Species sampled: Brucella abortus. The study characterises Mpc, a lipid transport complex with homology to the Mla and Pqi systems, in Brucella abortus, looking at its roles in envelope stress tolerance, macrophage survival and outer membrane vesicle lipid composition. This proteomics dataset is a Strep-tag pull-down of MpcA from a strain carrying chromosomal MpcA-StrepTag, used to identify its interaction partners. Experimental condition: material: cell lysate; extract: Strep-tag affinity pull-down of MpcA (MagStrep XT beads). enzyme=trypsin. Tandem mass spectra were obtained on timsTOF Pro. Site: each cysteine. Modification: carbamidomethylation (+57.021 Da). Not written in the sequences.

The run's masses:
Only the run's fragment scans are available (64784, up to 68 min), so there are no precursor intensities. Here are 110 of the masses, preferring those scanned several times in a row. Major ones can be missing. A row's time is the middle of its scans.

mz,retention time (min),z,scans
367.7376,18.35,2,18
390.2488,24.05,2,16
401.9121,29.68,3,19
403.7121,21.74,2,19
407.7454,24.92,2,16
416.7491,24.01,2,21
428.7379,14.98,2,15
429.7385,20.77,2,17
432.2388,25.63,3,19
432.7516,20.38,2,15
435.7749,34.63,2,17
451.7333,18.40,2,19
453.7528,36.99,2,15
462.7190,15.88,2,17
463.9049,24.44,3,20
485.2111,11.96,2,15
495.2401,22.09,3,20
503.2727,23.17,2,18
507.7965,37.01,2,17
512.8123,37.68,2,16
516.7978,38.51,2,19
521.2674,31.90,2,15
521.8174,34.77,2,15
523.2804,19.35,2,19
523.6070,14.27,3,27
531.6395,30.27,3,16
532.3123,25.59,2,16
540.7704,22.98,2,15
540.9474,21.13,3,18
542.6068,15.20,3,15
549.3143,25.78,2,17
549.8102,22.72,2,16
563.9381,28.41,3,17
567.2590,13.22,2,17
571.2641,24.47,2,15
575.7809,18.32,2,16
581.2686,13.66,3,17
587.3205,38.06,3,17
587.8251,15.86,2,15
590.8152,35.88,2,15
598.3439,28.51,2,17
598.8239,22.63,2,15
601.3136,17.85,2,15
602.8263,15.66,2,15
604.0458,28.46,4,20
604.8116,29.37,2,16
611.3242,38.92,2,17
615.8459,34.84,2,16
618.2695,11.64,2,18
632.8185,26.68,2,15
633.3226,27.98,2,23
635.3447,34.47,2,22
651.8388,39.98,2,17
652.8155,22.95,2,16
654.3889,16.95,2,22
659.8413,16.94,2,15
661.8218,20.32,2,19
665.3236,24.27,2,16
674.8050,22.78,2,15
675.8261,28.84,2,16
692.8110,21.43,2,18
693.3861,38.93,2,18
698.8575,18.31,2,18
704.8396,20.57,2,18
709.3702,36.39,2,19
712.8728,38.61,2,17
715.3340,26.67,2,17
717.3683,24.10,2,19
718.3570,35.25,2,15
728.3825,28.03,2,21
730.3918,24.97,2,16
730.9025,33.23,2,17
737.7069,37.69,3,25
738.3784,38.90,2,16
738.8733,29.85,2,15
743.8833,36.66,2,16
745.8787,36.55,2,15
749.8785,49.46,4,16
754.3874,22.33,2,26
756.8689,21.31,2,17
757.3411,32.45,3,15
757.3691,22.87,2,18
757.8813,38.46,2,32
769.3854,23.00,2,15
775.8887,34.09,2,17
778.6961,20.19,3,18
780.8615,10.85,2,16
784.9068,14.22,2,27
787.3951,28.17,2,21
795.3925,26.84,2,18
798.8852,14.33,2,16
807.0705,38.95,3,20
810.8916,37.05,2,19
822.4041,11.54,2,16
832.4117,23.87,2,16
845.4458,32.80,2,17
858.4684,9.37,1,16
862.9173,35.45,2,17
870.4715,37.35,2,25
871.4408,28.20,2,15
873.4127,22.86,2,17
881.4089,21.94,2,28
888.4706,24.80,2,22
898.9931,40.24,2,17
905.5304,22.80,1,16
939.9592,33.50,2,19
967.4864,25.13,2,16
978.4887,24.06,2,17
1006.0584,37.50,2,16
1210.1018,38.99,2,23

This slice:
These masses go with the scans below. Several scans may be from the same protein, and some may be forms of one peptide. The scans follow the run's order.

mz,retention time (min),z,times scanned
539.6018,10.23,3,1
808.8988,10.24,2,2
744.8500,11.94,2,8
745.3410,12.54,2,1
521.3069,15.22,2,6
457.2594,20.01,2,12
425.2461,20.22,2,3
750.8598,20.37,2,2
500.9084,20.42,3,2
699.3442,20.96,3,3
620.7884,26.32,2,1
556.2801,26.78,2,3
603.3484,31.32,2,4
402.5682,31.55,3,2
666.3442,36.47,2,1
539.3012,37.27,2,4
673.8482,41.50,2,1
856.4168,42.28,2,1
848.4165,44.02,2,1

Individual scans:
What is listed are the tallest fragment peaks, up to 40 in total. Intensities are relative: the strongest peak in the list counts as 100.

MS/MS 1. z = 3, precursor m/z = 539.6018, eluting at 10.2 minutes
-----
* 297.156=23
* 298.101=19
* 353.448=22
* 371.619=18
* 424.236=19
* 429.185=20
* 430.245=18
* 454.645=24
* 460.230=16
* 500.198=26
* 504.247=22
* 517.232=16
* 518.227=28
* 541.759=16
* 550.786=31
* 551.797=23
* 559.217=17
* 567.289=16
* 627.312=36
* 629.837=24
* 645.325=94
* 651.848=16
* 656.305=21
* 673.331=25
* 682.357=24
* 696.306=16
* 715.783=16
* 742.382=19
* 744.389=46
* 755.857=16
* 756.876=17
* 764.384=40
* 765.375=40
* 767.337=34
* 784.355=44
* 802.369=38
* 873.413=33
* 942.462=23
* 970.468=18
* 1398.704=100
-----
Match: KAQTESVAERPSNEA (confidence 99%)
Protein: N5-carboxyaminoimidazole ribonucleotide mutase (purE, Q57BD7)
Assignments:
- 500.198: y5-NH3
- 517.232: y5
- 550.786: b10^2+
- 627.312: b6-H2O
- 645.325: b6
- 656.305: y6-NH3
- 673.331: y6
- 744.389: b7
- 755.857: b14-NH3^2+
- 764.384: b14^2+
- 784.355: y7-H2O
- 802.369: y7
- 873.413: y8
- 1398.704: b13

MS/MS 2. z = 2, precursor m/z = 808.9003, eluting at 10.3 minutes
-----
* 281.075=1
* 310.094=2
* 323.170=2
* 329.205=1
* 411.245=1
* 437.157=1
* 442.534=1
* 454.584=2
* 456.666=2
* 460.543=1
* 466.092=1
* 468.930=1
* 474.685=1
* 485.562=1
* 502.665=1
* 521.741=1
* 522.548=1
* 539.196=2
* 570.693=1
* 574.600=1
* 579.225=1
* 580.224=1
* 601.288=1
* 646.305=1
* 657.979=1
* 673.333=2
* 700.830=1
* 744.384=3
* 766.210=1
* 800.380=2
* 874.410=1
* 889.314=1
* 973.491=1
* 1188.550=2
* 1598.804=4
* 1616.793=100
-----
Match: KAQTESVAERPSNEA (confidence 60%) / another sequence or form (confidence 40%)
Protein: N5-carboxyaminoimidazole ribonucleotide mutase (purE, Q57BD7), if the peptide is right
Assignments:
- 521.741: y10-NH3^2+
- 673.333: y6
- 700.830: y13-NH3^2+
- 744.384: b7
- 800.380: prec-NH3^2+
- 1188.550: y11
- 1616.793: prec

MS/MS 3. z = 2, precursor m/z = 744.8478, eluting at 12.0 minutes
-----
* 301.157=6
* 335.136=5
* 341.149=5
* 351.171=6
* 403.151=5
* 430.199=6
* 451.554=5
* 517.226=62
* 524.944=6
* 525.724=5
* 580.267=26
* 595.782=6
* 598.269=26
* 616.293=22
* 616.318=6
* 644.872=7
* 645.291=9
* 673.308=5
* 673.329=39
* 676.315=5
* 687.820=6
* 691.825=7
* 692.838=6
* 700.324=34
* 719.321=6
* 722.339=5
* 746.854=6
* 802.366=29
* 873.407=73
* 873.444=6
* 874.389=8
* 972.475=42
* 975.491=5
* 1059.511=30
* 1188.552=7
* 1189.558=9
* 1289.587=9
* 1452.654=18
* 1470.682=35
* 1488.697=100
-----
Relative to scan 1, this peptide measures about 128.10 Da lighter. Shared peaks include scan 1's y6, y7 and y8. Shifted by that mass, divided by the ion's charge: that scan's b6 to 517.226 (b5 here), b7 to 616.293 (b6 here), b14^2+ to 700.324 (b13^2+ here).
Match: AQTESVAERPSNEA (confidence 99%)
Protein: N5-carboxyaminoimidazole ribonucleotide mutase (purE, Q57BD7)
Assignments:
- 403.151: y4-NH3
- 430.199: b4
- 517.226: b5
- 616.293: b6
- 645.291: y12^2+
- 673.329: y6
- 691.825: b13-NH3^2+
- 700.324: b13^2+
- 802.366: y7
- 873.407: y8
- 972.475: b9
- 1059.511: y10
- 1188.552: y11
- 1189.558: y11 isotope
- 1289.587: y12
- 1488.697: prec

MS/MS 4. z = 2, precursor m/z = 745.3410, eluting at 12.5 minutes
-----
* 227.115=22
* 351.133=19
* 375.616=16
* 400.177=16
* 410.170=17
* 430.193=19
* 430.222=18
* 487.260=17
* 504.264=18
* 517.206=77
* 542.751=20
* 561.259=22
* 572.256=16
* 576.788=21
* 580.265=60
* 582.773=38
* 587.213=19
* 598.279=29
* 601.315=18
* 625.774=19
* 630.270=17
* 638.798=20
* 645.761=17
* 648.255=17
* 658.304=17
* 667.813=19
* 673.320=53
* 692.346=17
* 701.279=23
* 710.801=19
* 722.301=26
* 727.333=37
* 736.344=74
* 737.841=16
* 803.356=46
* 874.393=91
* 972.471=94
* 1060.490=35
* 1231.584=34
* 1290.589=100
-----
Relative to scan 3, this peptide measures about 0.99 Da heavier. Shared peaks include that scan's b4 and b9. Shifted by that mass: scan 3's y7 to 803.356, y8 to 874.393, y10 to 1060.490, y12 to 1290.589.
Match: AQTESVAERPSN(deam)EA (confidence 65%) / another sequence or form (confidence 35%)
Protein: N5-carboxyaminoimidazole ribonucleotide mutase (purE, Q57BD7), if the peptide is right
Assignments:
- 430.193: b4
- 598.279: b6-H2O
- 736.344: prec-H2O^2+
- 803.356: y7
- 874.393: y8
- 972.471: b9
- 1060.490: y10
- 1290.589: y12

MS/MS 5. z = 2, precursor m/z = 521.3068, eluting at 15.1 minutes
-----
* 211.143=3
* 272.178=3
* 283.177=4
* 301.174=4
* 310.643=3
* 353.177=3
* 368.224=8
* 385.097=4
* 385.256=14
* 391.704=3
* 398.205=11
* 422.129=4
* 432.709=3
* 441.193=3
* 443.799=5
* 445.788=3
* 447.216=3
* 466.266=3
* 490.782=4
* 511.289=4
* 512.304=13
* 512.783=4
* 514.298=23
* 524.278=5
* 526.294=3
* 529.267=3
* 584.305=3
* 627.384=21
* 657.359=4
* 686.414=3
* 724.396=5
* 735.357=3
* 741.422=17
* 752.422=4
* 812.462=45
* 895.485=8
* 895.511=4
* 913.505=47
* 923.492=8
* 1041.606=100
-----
Match: KTANIEPLR (confidence 99%)
Protein: DNA-directed RNA polymerase subunit beta (rpoB, Q57CP8)
Assignments:
- 211.143: internal PL
- 283.177: b3-H2O
- 368.224: y3-NH3
- 385.256: y3
- 398.205: b4-NH3
- 511.289: b5-NH3
- 512.304: prec-H2O^2+
- 514.298: y4
- 627.384: y5
- 657.359: b6
- 724.396: y6-NH3
- 741.422: y6
- 812.462: y7
- 895.511: y8-H2O
- 913.505: y8
- 1041.606: prec

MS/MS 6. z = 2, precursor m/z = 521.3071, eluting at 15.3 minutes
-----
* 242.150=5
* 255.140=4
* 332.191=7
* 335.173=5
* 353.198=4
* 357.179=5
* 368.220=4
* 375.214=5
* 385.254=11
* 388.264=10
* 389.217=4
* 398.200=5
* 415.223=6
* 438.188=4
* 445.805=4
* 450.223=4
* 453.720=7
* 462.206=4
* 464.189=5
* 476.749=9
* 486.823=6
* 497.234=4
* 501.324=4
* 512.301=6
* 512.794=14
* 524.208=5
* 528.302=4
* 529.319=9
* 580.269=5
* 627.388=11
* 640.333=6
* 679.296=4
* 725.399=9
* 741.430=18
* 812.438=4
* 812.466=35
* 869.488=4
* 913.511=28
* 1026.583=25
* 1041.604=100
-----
The same precursor as scan 5 and at about the same time. The peaks in common include that scan's y3, y5, y6, y7 and y8.
Match: KTANIEPLR (confidence 99%)
Protein: DNA-directed RNA polymerase subunit beta (rpoB, Q57CP8)
Assignments:
- 357.179: internal NIE
- 385.254: y3
- 398.200: b4-NH3
- 415.223: b4
- 512.301: prec-H2O^2+
- 512.794: prec-NH3^2+
- 627.388: y5
- 640.333: b6-NH3
- 741.430: y6
- 812.466: y7
- 913.511: y8
- 1041.604: prec

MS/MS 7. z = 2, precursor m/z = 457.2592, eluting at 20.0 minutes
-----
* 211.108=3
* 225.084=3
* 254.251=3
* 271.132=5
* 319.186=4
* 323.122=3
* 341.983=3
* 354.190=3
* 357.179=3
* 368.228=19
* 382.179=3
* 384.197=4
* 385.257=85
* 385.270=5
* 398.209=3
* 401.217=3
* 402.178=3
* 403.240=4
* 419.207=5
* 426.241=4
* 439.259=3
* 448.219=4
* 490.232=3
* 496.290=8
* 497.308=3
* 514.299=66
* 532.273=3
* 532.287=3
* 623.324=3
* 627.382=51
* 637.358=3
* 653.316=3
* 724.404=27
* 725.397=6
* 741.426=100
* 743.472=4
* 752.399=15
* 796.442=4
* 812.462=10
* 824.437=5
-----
Compared with scan 5, this peptide measures about 128.10 Da lighter. Shared peaks include scan 5's y3, y4, y5, y6 and y7.
Match: TANIEPLR (confidence 99%)
Protein: DNA-directed RNA polymerase subunit beta (rpoB, Q57CP8)
Assignments:
- 357.179: internal NIE
- 368.228: y3-NH3
- 385.257: y3
- 496.290: y4-H2O
- 514.299: y4
- 627.382: y5
- 724.404: y6-NH3
- 741.426: y6
- 812.462: y7

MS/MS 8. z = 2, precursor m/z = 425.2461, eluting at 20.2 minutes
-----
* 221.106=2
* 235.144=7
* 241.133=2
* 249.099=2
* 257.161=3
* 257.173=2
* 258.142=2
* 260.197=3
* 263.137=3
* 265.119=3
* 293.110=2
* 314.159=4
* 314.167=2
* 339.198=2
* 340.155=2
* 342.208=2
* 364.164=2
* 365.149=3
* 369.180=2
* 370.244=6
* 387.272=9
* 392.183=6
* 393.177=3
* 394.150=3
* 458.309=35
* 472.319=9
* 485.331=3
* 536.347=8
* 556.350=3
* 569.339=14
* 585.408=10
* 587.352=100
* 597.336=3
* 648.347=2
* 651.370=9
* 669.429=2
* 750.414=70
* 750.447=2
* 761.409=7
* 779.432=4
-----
Match: VYEAIVR (confidence 99%)
Protein: DNA-directed RNA polymerase subunit beta (rpoB, Q57CP8)
Assignments:
- 235.144: a2
- 257.161: y2-NH3
- 263.137: b2
- 370.244: y3-NH3
- 387.272: y3
- 392.183: b3
- 458.309: y4
- 569.339: y5-H2O
- 587.352: y5
- 750.414: y6

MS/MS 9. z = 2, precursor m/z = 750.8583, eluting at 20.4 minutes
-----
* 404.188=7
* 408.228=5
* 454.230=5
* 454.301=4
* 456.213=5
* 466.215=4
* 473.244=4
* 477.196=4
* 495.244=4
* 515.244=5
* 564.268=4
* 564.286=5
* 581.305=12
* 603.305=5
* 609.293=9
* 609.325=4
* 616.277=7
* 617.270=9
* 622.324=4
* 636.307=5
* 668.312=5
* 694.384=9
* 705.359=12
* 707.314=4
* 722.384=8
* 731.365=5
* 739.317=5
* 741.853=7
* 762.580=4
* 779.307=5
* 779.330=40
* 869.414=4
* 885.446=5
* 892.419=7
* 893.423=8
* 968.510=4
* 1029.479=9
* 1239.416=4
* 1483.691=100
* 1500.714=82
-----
Match: QTLEHIYPDNDR (confidence 99%)
Protein: DNA-directed RNA polymerase subunit beta (rpoB, Q57CP8)
Assignments:
- 404.188: y3
- 454.230: b4-H2O
- 515.244: y8^2+
- 581.305: a5
- 609.293: b5
- 616.277: y5
- 636.307: y10^2+
- 705.359: b6-NH3
- 722.384: b6
- 741.853: prec-H2O^2+
- 779.330: y6
- 885.446: b7
- 892.419: y7
- 893.423: y7 isotope
- 1029.479: y8
- 1500.714: prec

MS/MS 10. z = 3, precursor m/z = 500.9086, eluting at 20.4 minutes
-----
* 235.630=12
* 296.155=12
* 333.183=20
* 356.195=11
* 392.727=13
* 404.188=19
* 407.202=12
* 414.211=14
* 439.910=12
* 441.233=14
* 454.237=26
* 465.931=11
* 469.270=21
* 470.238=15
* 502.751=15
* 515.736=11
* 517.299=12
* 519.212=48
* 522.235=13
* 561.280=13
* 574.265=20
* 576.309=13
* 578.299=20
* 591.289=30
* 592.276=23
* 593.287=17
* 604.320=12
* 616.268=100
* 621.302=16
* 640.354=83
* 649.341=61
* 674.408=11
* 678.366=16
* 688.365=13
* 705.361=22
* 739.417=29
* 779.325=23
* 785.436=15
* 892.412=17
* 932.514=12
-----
The same neutral mass as scan 9, in a different charge state and at about the same time. Recurring here: scan 9's y3, y5, y6 and y7.
Match: QTLEHIYPDNDR (confidence 90%)
Protein: DNA-directed RNA polymerase subunit beta (rpoB, Q57CP8)
Assignments:
- 404.188: y3
- 414.211: internal HIY
- 454.237: b4-H2O
- 519.212: y4
- 591.289: b5-H2O
- 592.276: b5-NH3
- 616.268: y5
- 705.361: b6-NH3
- 779.325: y6
- 892.412: y7
Likely interfering peptide: ALHAQGAIVGLHGTR, 3+, precursor 500.95. Ions: b6 578.299, y6 640.354, b7 649.341, y7 739.417

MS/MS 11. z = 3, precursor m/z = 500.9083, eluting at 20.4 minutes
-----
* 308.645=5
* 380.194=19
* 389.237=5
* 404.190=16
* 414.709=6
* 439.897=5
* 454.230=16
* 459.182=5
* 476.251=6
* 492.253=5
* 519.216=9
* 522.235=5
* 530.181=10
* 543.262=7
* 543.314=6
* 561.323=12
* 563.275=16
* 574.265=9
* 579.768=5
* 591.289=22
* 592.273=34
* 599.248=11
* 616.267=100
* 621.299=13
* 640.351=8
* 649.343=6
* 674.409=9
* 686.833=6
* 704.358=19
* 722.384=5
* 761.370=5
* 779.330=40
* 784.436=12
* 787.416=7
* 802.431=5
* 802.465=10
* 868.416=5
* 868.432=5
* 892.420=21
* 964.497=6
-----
The same precursor as scan 10 and at about the same time. Recurring here: that scan's y3, y4, y5, y6 and y7.
Match: QTLEHIYPDNDR (confidence 99%)
Protein: DNA-directed RNA polymerase subunit beta (rpoB, Q57CP8)
Assignments:
- 380.194: internal LEH
- 404.190: y3
- 454.230: b4-H2O
- 519.216: y4
- 579.768: y9^2+
- 591.289: b5-H2O
- 592.273: b5-NH3
- 599.248: y5-NH3
- 616.267: y5
- 686.833: y11^2+
- 722.384: b6
- 779.330: y6
- 868.416: b7-NH3
- 892.420: y7
- 964.497: b8-H2O

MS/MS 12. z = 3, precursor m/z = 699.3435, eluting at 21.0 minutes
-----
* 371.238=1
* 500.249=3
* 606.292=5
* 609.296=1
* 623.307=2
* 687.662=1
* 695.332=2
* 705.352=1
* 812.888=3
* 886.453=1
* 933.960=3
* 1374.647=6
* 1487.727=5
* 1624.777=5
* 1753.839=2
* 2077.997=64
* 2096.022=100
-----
Relative to scan 9, this peptide measures about 595.31 Da heavier. Recurring here: scan 9's b5. Shifted by that mass, divided by the ion's charge: that scan's y6 to 1374.647 (y11 here), y7 to 1487.727 (y12 here), y8 to 1624.777 (y13 here), y8^2+ to 812.888 (y13^2+ here), y10^2+ to 933.960 (y15^2+ here).
Match: QTLEHIYPDNDRNEPVR (confidence 99%)
Protein: DNA-directed RNA polymerase subunit beta (rpoB, Q57CP8)
Assignments:
- 371.238: y3
- 500.249: y8^2+
- 606.292: b10^2+
- 609.296: b5
- 705.352: b6-NH3
- 812.888: y13^2+
- 933.960: y15^2+
- 1374.647: y11
- 1487.727: y12
- 1624.777: y13
- 1753.839: y14
- 2096.022: prec

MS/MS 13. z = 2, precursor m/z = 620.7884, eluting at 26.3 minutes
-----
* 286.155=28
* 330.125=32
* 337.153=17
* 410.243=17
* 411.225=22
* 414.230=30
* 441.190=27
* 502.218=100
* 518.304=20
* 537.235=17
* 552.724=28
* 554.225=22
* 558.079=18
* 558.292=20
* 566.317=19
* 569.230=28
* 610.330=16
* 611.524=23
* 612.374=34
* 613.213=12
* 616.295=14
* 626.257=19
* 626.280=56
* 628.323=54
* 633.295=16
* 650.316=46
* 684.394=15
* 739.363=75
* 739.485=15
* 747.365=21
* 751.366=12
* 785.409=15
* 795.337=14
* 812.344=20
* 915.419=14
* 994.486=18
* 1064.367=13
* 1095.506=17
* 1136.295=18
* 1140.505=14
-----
Match: EAEQPALPDAAE (confidence 90%)
Protein: DNA-directed RNA polymerase subunit beta (rpoB, Q57CP8)
Assignments:
- 330.125: b3
- 502.218: y5
- 537.235: b5-H2O
- 626.280: b6
- 739.363: b7

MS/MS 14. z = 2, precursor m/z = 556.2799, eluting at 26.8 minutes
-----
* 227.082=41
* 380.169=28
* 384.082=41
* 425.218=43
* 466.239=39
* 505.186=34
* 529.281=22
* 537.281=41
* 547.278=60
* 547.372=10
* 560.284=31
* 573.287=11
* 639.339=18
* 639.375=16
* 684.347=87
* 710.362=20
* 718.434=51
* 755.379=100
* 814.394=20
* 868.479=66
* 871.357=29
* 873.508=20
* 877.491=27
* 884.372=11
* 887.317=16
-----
Match: unknown

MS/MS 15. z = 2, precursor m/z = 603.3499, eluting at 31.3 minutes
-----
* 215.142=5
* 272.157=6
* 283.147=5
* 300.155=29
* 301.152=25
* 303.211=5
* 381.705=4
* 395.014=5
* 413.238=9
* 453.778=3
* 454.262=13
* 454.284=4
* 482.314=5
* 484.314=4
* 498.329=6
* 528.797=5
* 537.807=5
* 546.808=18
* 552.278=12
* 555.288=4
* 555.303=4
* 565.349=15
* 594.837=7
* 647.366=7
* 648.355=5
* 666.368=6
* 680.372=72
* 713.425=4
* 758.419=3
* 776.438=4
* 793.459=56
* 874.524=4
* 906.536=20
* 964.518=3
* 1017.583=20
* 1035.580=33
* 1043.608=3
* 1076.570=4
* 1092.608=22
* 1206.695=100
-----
Match: IGELLDVYRK (confidence 99%)
Protein: DNA-directed RNA polymerase subunit beta (rpoB, Q57CP8)
Assignments:
- 272.157: a3
- 300.155: b3
- 303.211: y2
- 413.238: b4
- 453.778: y7^2+
- 537.807: y9-H2O^2+
- 546.808: y9^2+
- 565.349: y4
- 594.837: prec-NH3^2+
- 680.372: y5
- 776.438: y6-NH3
- 793.459: y6
- 906.536: y7
- 1017.583: y8-H2O
- 1035.580: y8
- 1092.608: y9

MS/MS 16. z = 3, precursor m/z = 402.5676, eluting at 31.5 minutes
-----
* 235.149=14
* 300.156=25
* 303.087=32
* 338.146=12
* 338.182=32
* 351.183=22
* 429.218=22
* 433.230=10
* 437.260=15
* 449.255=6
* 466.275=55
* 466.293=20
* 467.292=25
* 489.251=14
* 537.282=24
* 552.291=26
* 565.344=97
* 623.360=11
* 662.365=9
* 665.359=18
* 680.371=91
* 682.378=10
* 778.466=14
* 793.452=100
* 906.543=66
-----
The same neutral mass as scan 15, at another charge and at about the same time. The peaks in common include that scan's b3, y4, y5, y6 and y7.
Match: IGELLDVYRK (confidence 99%)
Protein: DNA-directed RNA polymerase subunit beta (rpoB, Q57CP8)
Assignments:
- 300.156: b3
- 449.255: y3-NH3
- 466.275: y3
- 565.344: y4
- 662.365: y5-H2O
- 680.371: y5
- 793.452: y6
- 906.543: y7

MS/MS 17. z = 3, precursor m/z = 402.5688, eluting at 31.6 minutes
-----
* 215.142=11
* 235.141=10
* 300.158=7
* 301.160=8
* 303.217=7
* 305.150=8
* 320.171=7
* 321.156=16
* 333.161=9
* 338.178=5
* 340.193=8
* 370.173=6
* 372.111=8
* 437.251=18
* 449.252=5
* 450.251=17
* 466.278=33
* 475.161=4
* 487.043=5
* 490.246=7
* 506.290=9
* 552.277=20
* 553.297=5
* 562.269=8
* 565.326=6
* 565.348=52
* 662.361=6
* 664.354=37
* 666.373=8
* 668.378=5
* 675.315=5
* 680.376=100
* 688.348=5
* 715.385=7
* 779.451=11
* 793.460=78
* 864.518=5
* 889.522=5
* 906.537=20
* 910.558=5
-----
Same neutral mass as scan 15, at another charge and at about the same time. The peaks in common include scan 15's b3, y2, y4, y5, y6 and y7.
Match: IGELLDVYRK (confidence 99%)
Protein: DNA-directed RNA polymerase subunit beta (rpoB, Q57CP8)
Assignments:
- 300.158: b3
- 303.217: y2
- 320.171: internal YR
- 449.252: y3-NH3
- 466.278: y3
- 565.348: y4
- 662.361: y5-H2O
- 680.376: y5
- 793.460: y6
- 889.522: y7-NH3
- 906.537: y7

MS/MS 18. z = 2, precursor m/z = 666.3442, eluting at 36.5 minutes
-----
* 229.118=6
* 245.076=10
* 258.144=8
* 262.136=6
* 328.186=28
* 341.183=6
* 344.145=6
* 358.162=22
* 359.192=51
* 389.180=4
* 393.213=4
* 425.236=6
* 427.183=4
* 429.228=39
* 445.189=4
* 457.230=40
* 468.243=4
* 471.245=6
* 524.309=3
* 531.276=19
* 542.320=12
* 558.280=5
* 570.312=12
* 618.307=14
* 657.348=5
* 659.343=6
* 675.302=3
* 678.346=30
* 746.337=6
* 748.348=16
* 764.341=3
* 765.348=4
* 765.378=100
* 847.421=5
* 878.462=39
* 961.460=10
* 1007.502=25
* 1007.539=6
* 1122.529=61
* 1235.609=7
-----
Match: SLGLNVELDDTR (confidence 90%)
Protein: DNA-directed RNA polymerase subunit beta (rpoB, Q57CP8)
Assignments:
- 258.144: b3
- 468.243: b5-NH3
- 657.348: prec-H2O^2+
- 748.348: y6
- 847.421: y7
- 961.460: y8

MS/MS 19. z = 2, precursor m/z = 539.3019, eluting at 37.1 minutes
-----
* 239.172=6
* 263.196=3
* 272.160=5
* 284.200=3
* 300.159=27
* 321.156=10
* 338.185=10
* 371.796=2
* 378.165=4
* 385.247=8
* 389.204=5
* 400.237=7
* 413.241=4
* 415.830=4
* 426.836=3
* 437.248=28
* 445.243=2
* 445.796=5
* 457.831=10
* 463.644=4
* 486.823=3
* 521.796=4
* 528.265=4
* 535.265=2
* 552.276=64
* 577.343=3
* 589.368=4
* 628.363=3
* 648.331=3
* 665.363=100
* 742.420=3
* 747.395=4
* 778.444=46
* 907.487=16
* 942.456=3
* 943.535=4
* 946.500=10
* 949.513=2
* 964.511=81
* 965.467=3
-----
Relative to scan 16, the neutral mass is about 128.09 Da lighter. Recurring here: that scan's b3. Moved by the same mass: that scan's y3 to 338.185 (y2 here), y4 to 437.248 (y3 here), y5 to 552.276 (y4 here), y6 to 665.363 (y5 here), y7 to 778.444 (y6 here).
Match: IGELLDVYR (confidence 99%)
Protein: DNA-directed RNA polymerase subunit beta (rpoB, Q57CP8)
Assignments:
- 272.160: a3
- 300.159: b3
- 321.156: y2-NH3
- 338.185: y2
- 378.165: internal DVY
- 385.247: a4
- 413.241: b4
- 437.248: y3
- 445.243: y7-H2O^2+
- 552.276: y4
- 648.331: y5-NH3
- 665.363: y5
- 778.444: y6
- 907.487: y7
- 946.500: y8-H2O
- 964.511: y8

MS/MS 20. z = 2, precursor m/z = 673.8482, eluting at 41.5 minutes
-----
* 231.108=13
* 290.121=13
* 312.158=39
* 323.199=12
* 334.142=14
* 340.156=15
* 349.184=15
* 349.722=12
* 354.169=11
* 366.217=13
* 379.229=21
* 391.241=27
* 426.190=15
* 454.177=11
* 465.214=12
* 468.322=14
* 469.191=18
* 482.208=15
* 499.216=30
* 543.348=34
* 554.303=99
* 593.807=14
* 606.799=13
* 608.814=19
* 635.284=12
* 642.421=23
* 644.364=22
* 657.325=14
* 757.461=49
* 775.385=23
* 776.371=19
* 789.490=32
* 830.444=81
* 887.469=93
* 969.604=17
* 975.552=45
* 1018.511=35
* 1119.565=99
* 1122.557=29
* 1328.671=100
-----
Match: QVTMGYIYMLK (confidence 99%)
Protein: DNA-directed RNA polymerase subunit beta (rpoB, Q57CP8)
Assignments:
- 312.158: b3-NH3
- 391.241: y3
- 554.303: y4
- 775.385: b7-H2O
- 776.371: b7-NH3
- 830.444: y6
- 887.469: y7
- 1018.511: y8
- 1119.565: y9
Likely interfering peptide: EEIDAFVPSVIK, 2+, precursor 673.86. Ions: y5 543.348, y6 642.421, y7 789.490, y9 975.552

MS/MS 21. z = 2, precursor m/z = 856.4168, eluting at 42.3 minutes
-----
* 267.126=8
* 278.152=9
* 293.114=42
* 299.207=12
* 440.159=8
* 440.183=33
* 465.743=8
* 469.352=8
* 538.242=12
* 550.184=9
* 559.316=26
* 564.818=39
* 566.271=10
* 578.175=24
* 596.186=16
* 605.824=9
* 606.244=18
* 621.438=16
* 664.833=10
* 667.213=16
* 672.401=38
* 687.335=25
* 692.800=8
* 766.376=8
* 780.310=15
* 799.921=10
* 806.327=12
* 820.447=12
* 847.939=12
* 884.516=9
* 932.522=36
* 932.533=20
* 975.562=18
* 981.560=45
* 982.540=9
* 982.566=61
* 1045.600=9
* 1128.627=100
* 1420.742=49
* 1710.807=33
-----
Match: SYDDDAILM(ox)LANQVK (confidence 90%)
Protein: DNA-directed RNA polymerase subunit beta (rpoB, Q57CP8)
Assignments:
- 559.316: y5
- 578.175: b5-H2O
- 596.186: b5
- 664.833: y12-H2O^2+
- 667.213: b6
- 672.401: y6
- 780.310: b7
- 932.522: y8
- 1045.600: y9

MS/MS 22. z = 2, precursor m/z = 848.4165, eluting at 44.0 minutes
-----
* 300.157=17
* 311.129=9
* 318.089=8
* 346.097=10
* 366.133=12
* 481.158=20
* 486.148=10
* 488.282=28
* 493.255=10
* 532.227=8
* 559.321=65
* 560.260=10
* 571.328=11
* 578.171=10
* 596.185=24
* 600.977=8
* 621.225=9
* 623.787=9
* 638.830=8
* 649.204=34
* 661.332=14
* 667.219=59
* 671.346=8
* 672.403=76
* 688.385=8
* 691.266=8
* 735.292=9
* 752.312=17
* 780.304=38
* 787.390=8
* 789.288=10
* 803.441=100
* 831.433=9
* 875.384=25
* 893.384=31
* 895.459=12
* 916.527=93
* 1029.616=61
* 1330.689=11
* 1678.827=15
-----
Relative to scan 21, the neutral mass is about 16.00 Da lighter. Recurring here: that scan's b5, b6, b7, y5 and y6. Shifted by that mass: that scan's y8 to 916.527, y9 to 1029.616.
Match: SYDDDAILMLANQVK (confidence 99%)
Protein: DNA-directed RNA polymerase subunit beta (rpoB, Q57CP8)
Assignments:
- 300.157: internal DAI
- 366.133: b3
- 481.158: b4
- 488.282: y4
- 559.321: y5
- 578.171: b5-H2O
- 596.185: b5
- 649.204: b6-H2O
- 667.219: b6
- 672.403: y6
- 752.312: a7
- 780.304: b7
- 803.441: y7
- 875.384: b8-H2O
- 893.384: b8
- 916.527: y8
- 1029.616: y9
- 1330.689: y12

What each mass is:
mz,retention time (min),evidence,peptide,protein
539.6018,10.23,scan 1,KAQTESVAERPSNEA,purE
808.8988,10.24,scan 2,KAQTESVAERPSNEA (uncertain),"purE, if the peptide is right"
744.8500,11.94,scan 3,AQTESVAERPSNEA,purE
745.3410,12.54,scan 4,AQTESVAERPSN(deam)EA (uncertain),"purE, if the peptide is right"
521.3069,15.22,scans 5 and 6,KTANIEPLR,rpoB
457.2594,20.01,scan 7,TANIEPLR,rpoB
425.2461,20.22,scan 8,VYEAIVR,rpoB
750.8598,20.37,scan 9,QTLEHIYPDNDR,rpoB
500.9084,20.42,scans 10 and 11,QTLEHIYPDNDR,rpoB
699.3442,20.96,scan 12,QTLEHIYPDNDRNEPVR,rpoB
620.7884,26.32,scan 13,EAEQPALPDAAE,rpoB
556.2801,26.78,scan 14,unassigned,-
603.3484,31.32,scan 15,IGELLDVYRK,rpoB
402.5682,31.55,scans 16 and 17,IGELLDVYRK,rpoB
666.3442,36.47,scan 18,SLGLNVELDDTR,rpoB
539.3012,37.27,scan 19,IGELLDVYR,rpoB
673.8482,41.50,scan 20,QVTMGYIYMLK,rpoB
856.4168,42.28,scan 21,SYDDDAILM(ox)LANQVK,rpoB
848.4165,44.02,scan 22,SYDDDAILMLANQVK,rpoB

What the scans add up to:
- Scans 1 and 3: 2 peptides of N5-carboxyaminoimidazole ribonucleotide mutase (purE, Q57BD7). These scans cover residues 148-162 of its 162 residues. Scans 2 and 4 may belong here too.
- Scans 5, 6, 7, 8, 9, 10, 11, 12, 13, 15, 16, 17, 18, 19, 20, 21 and 22: 11 peptides of DNA-directed RNA polymerase subunit beta (rpoB, Q57CP8). These scans cover residues 1150-1199, 1246-1256, 1326-1332 and 1354-1377 of its 1377 residues.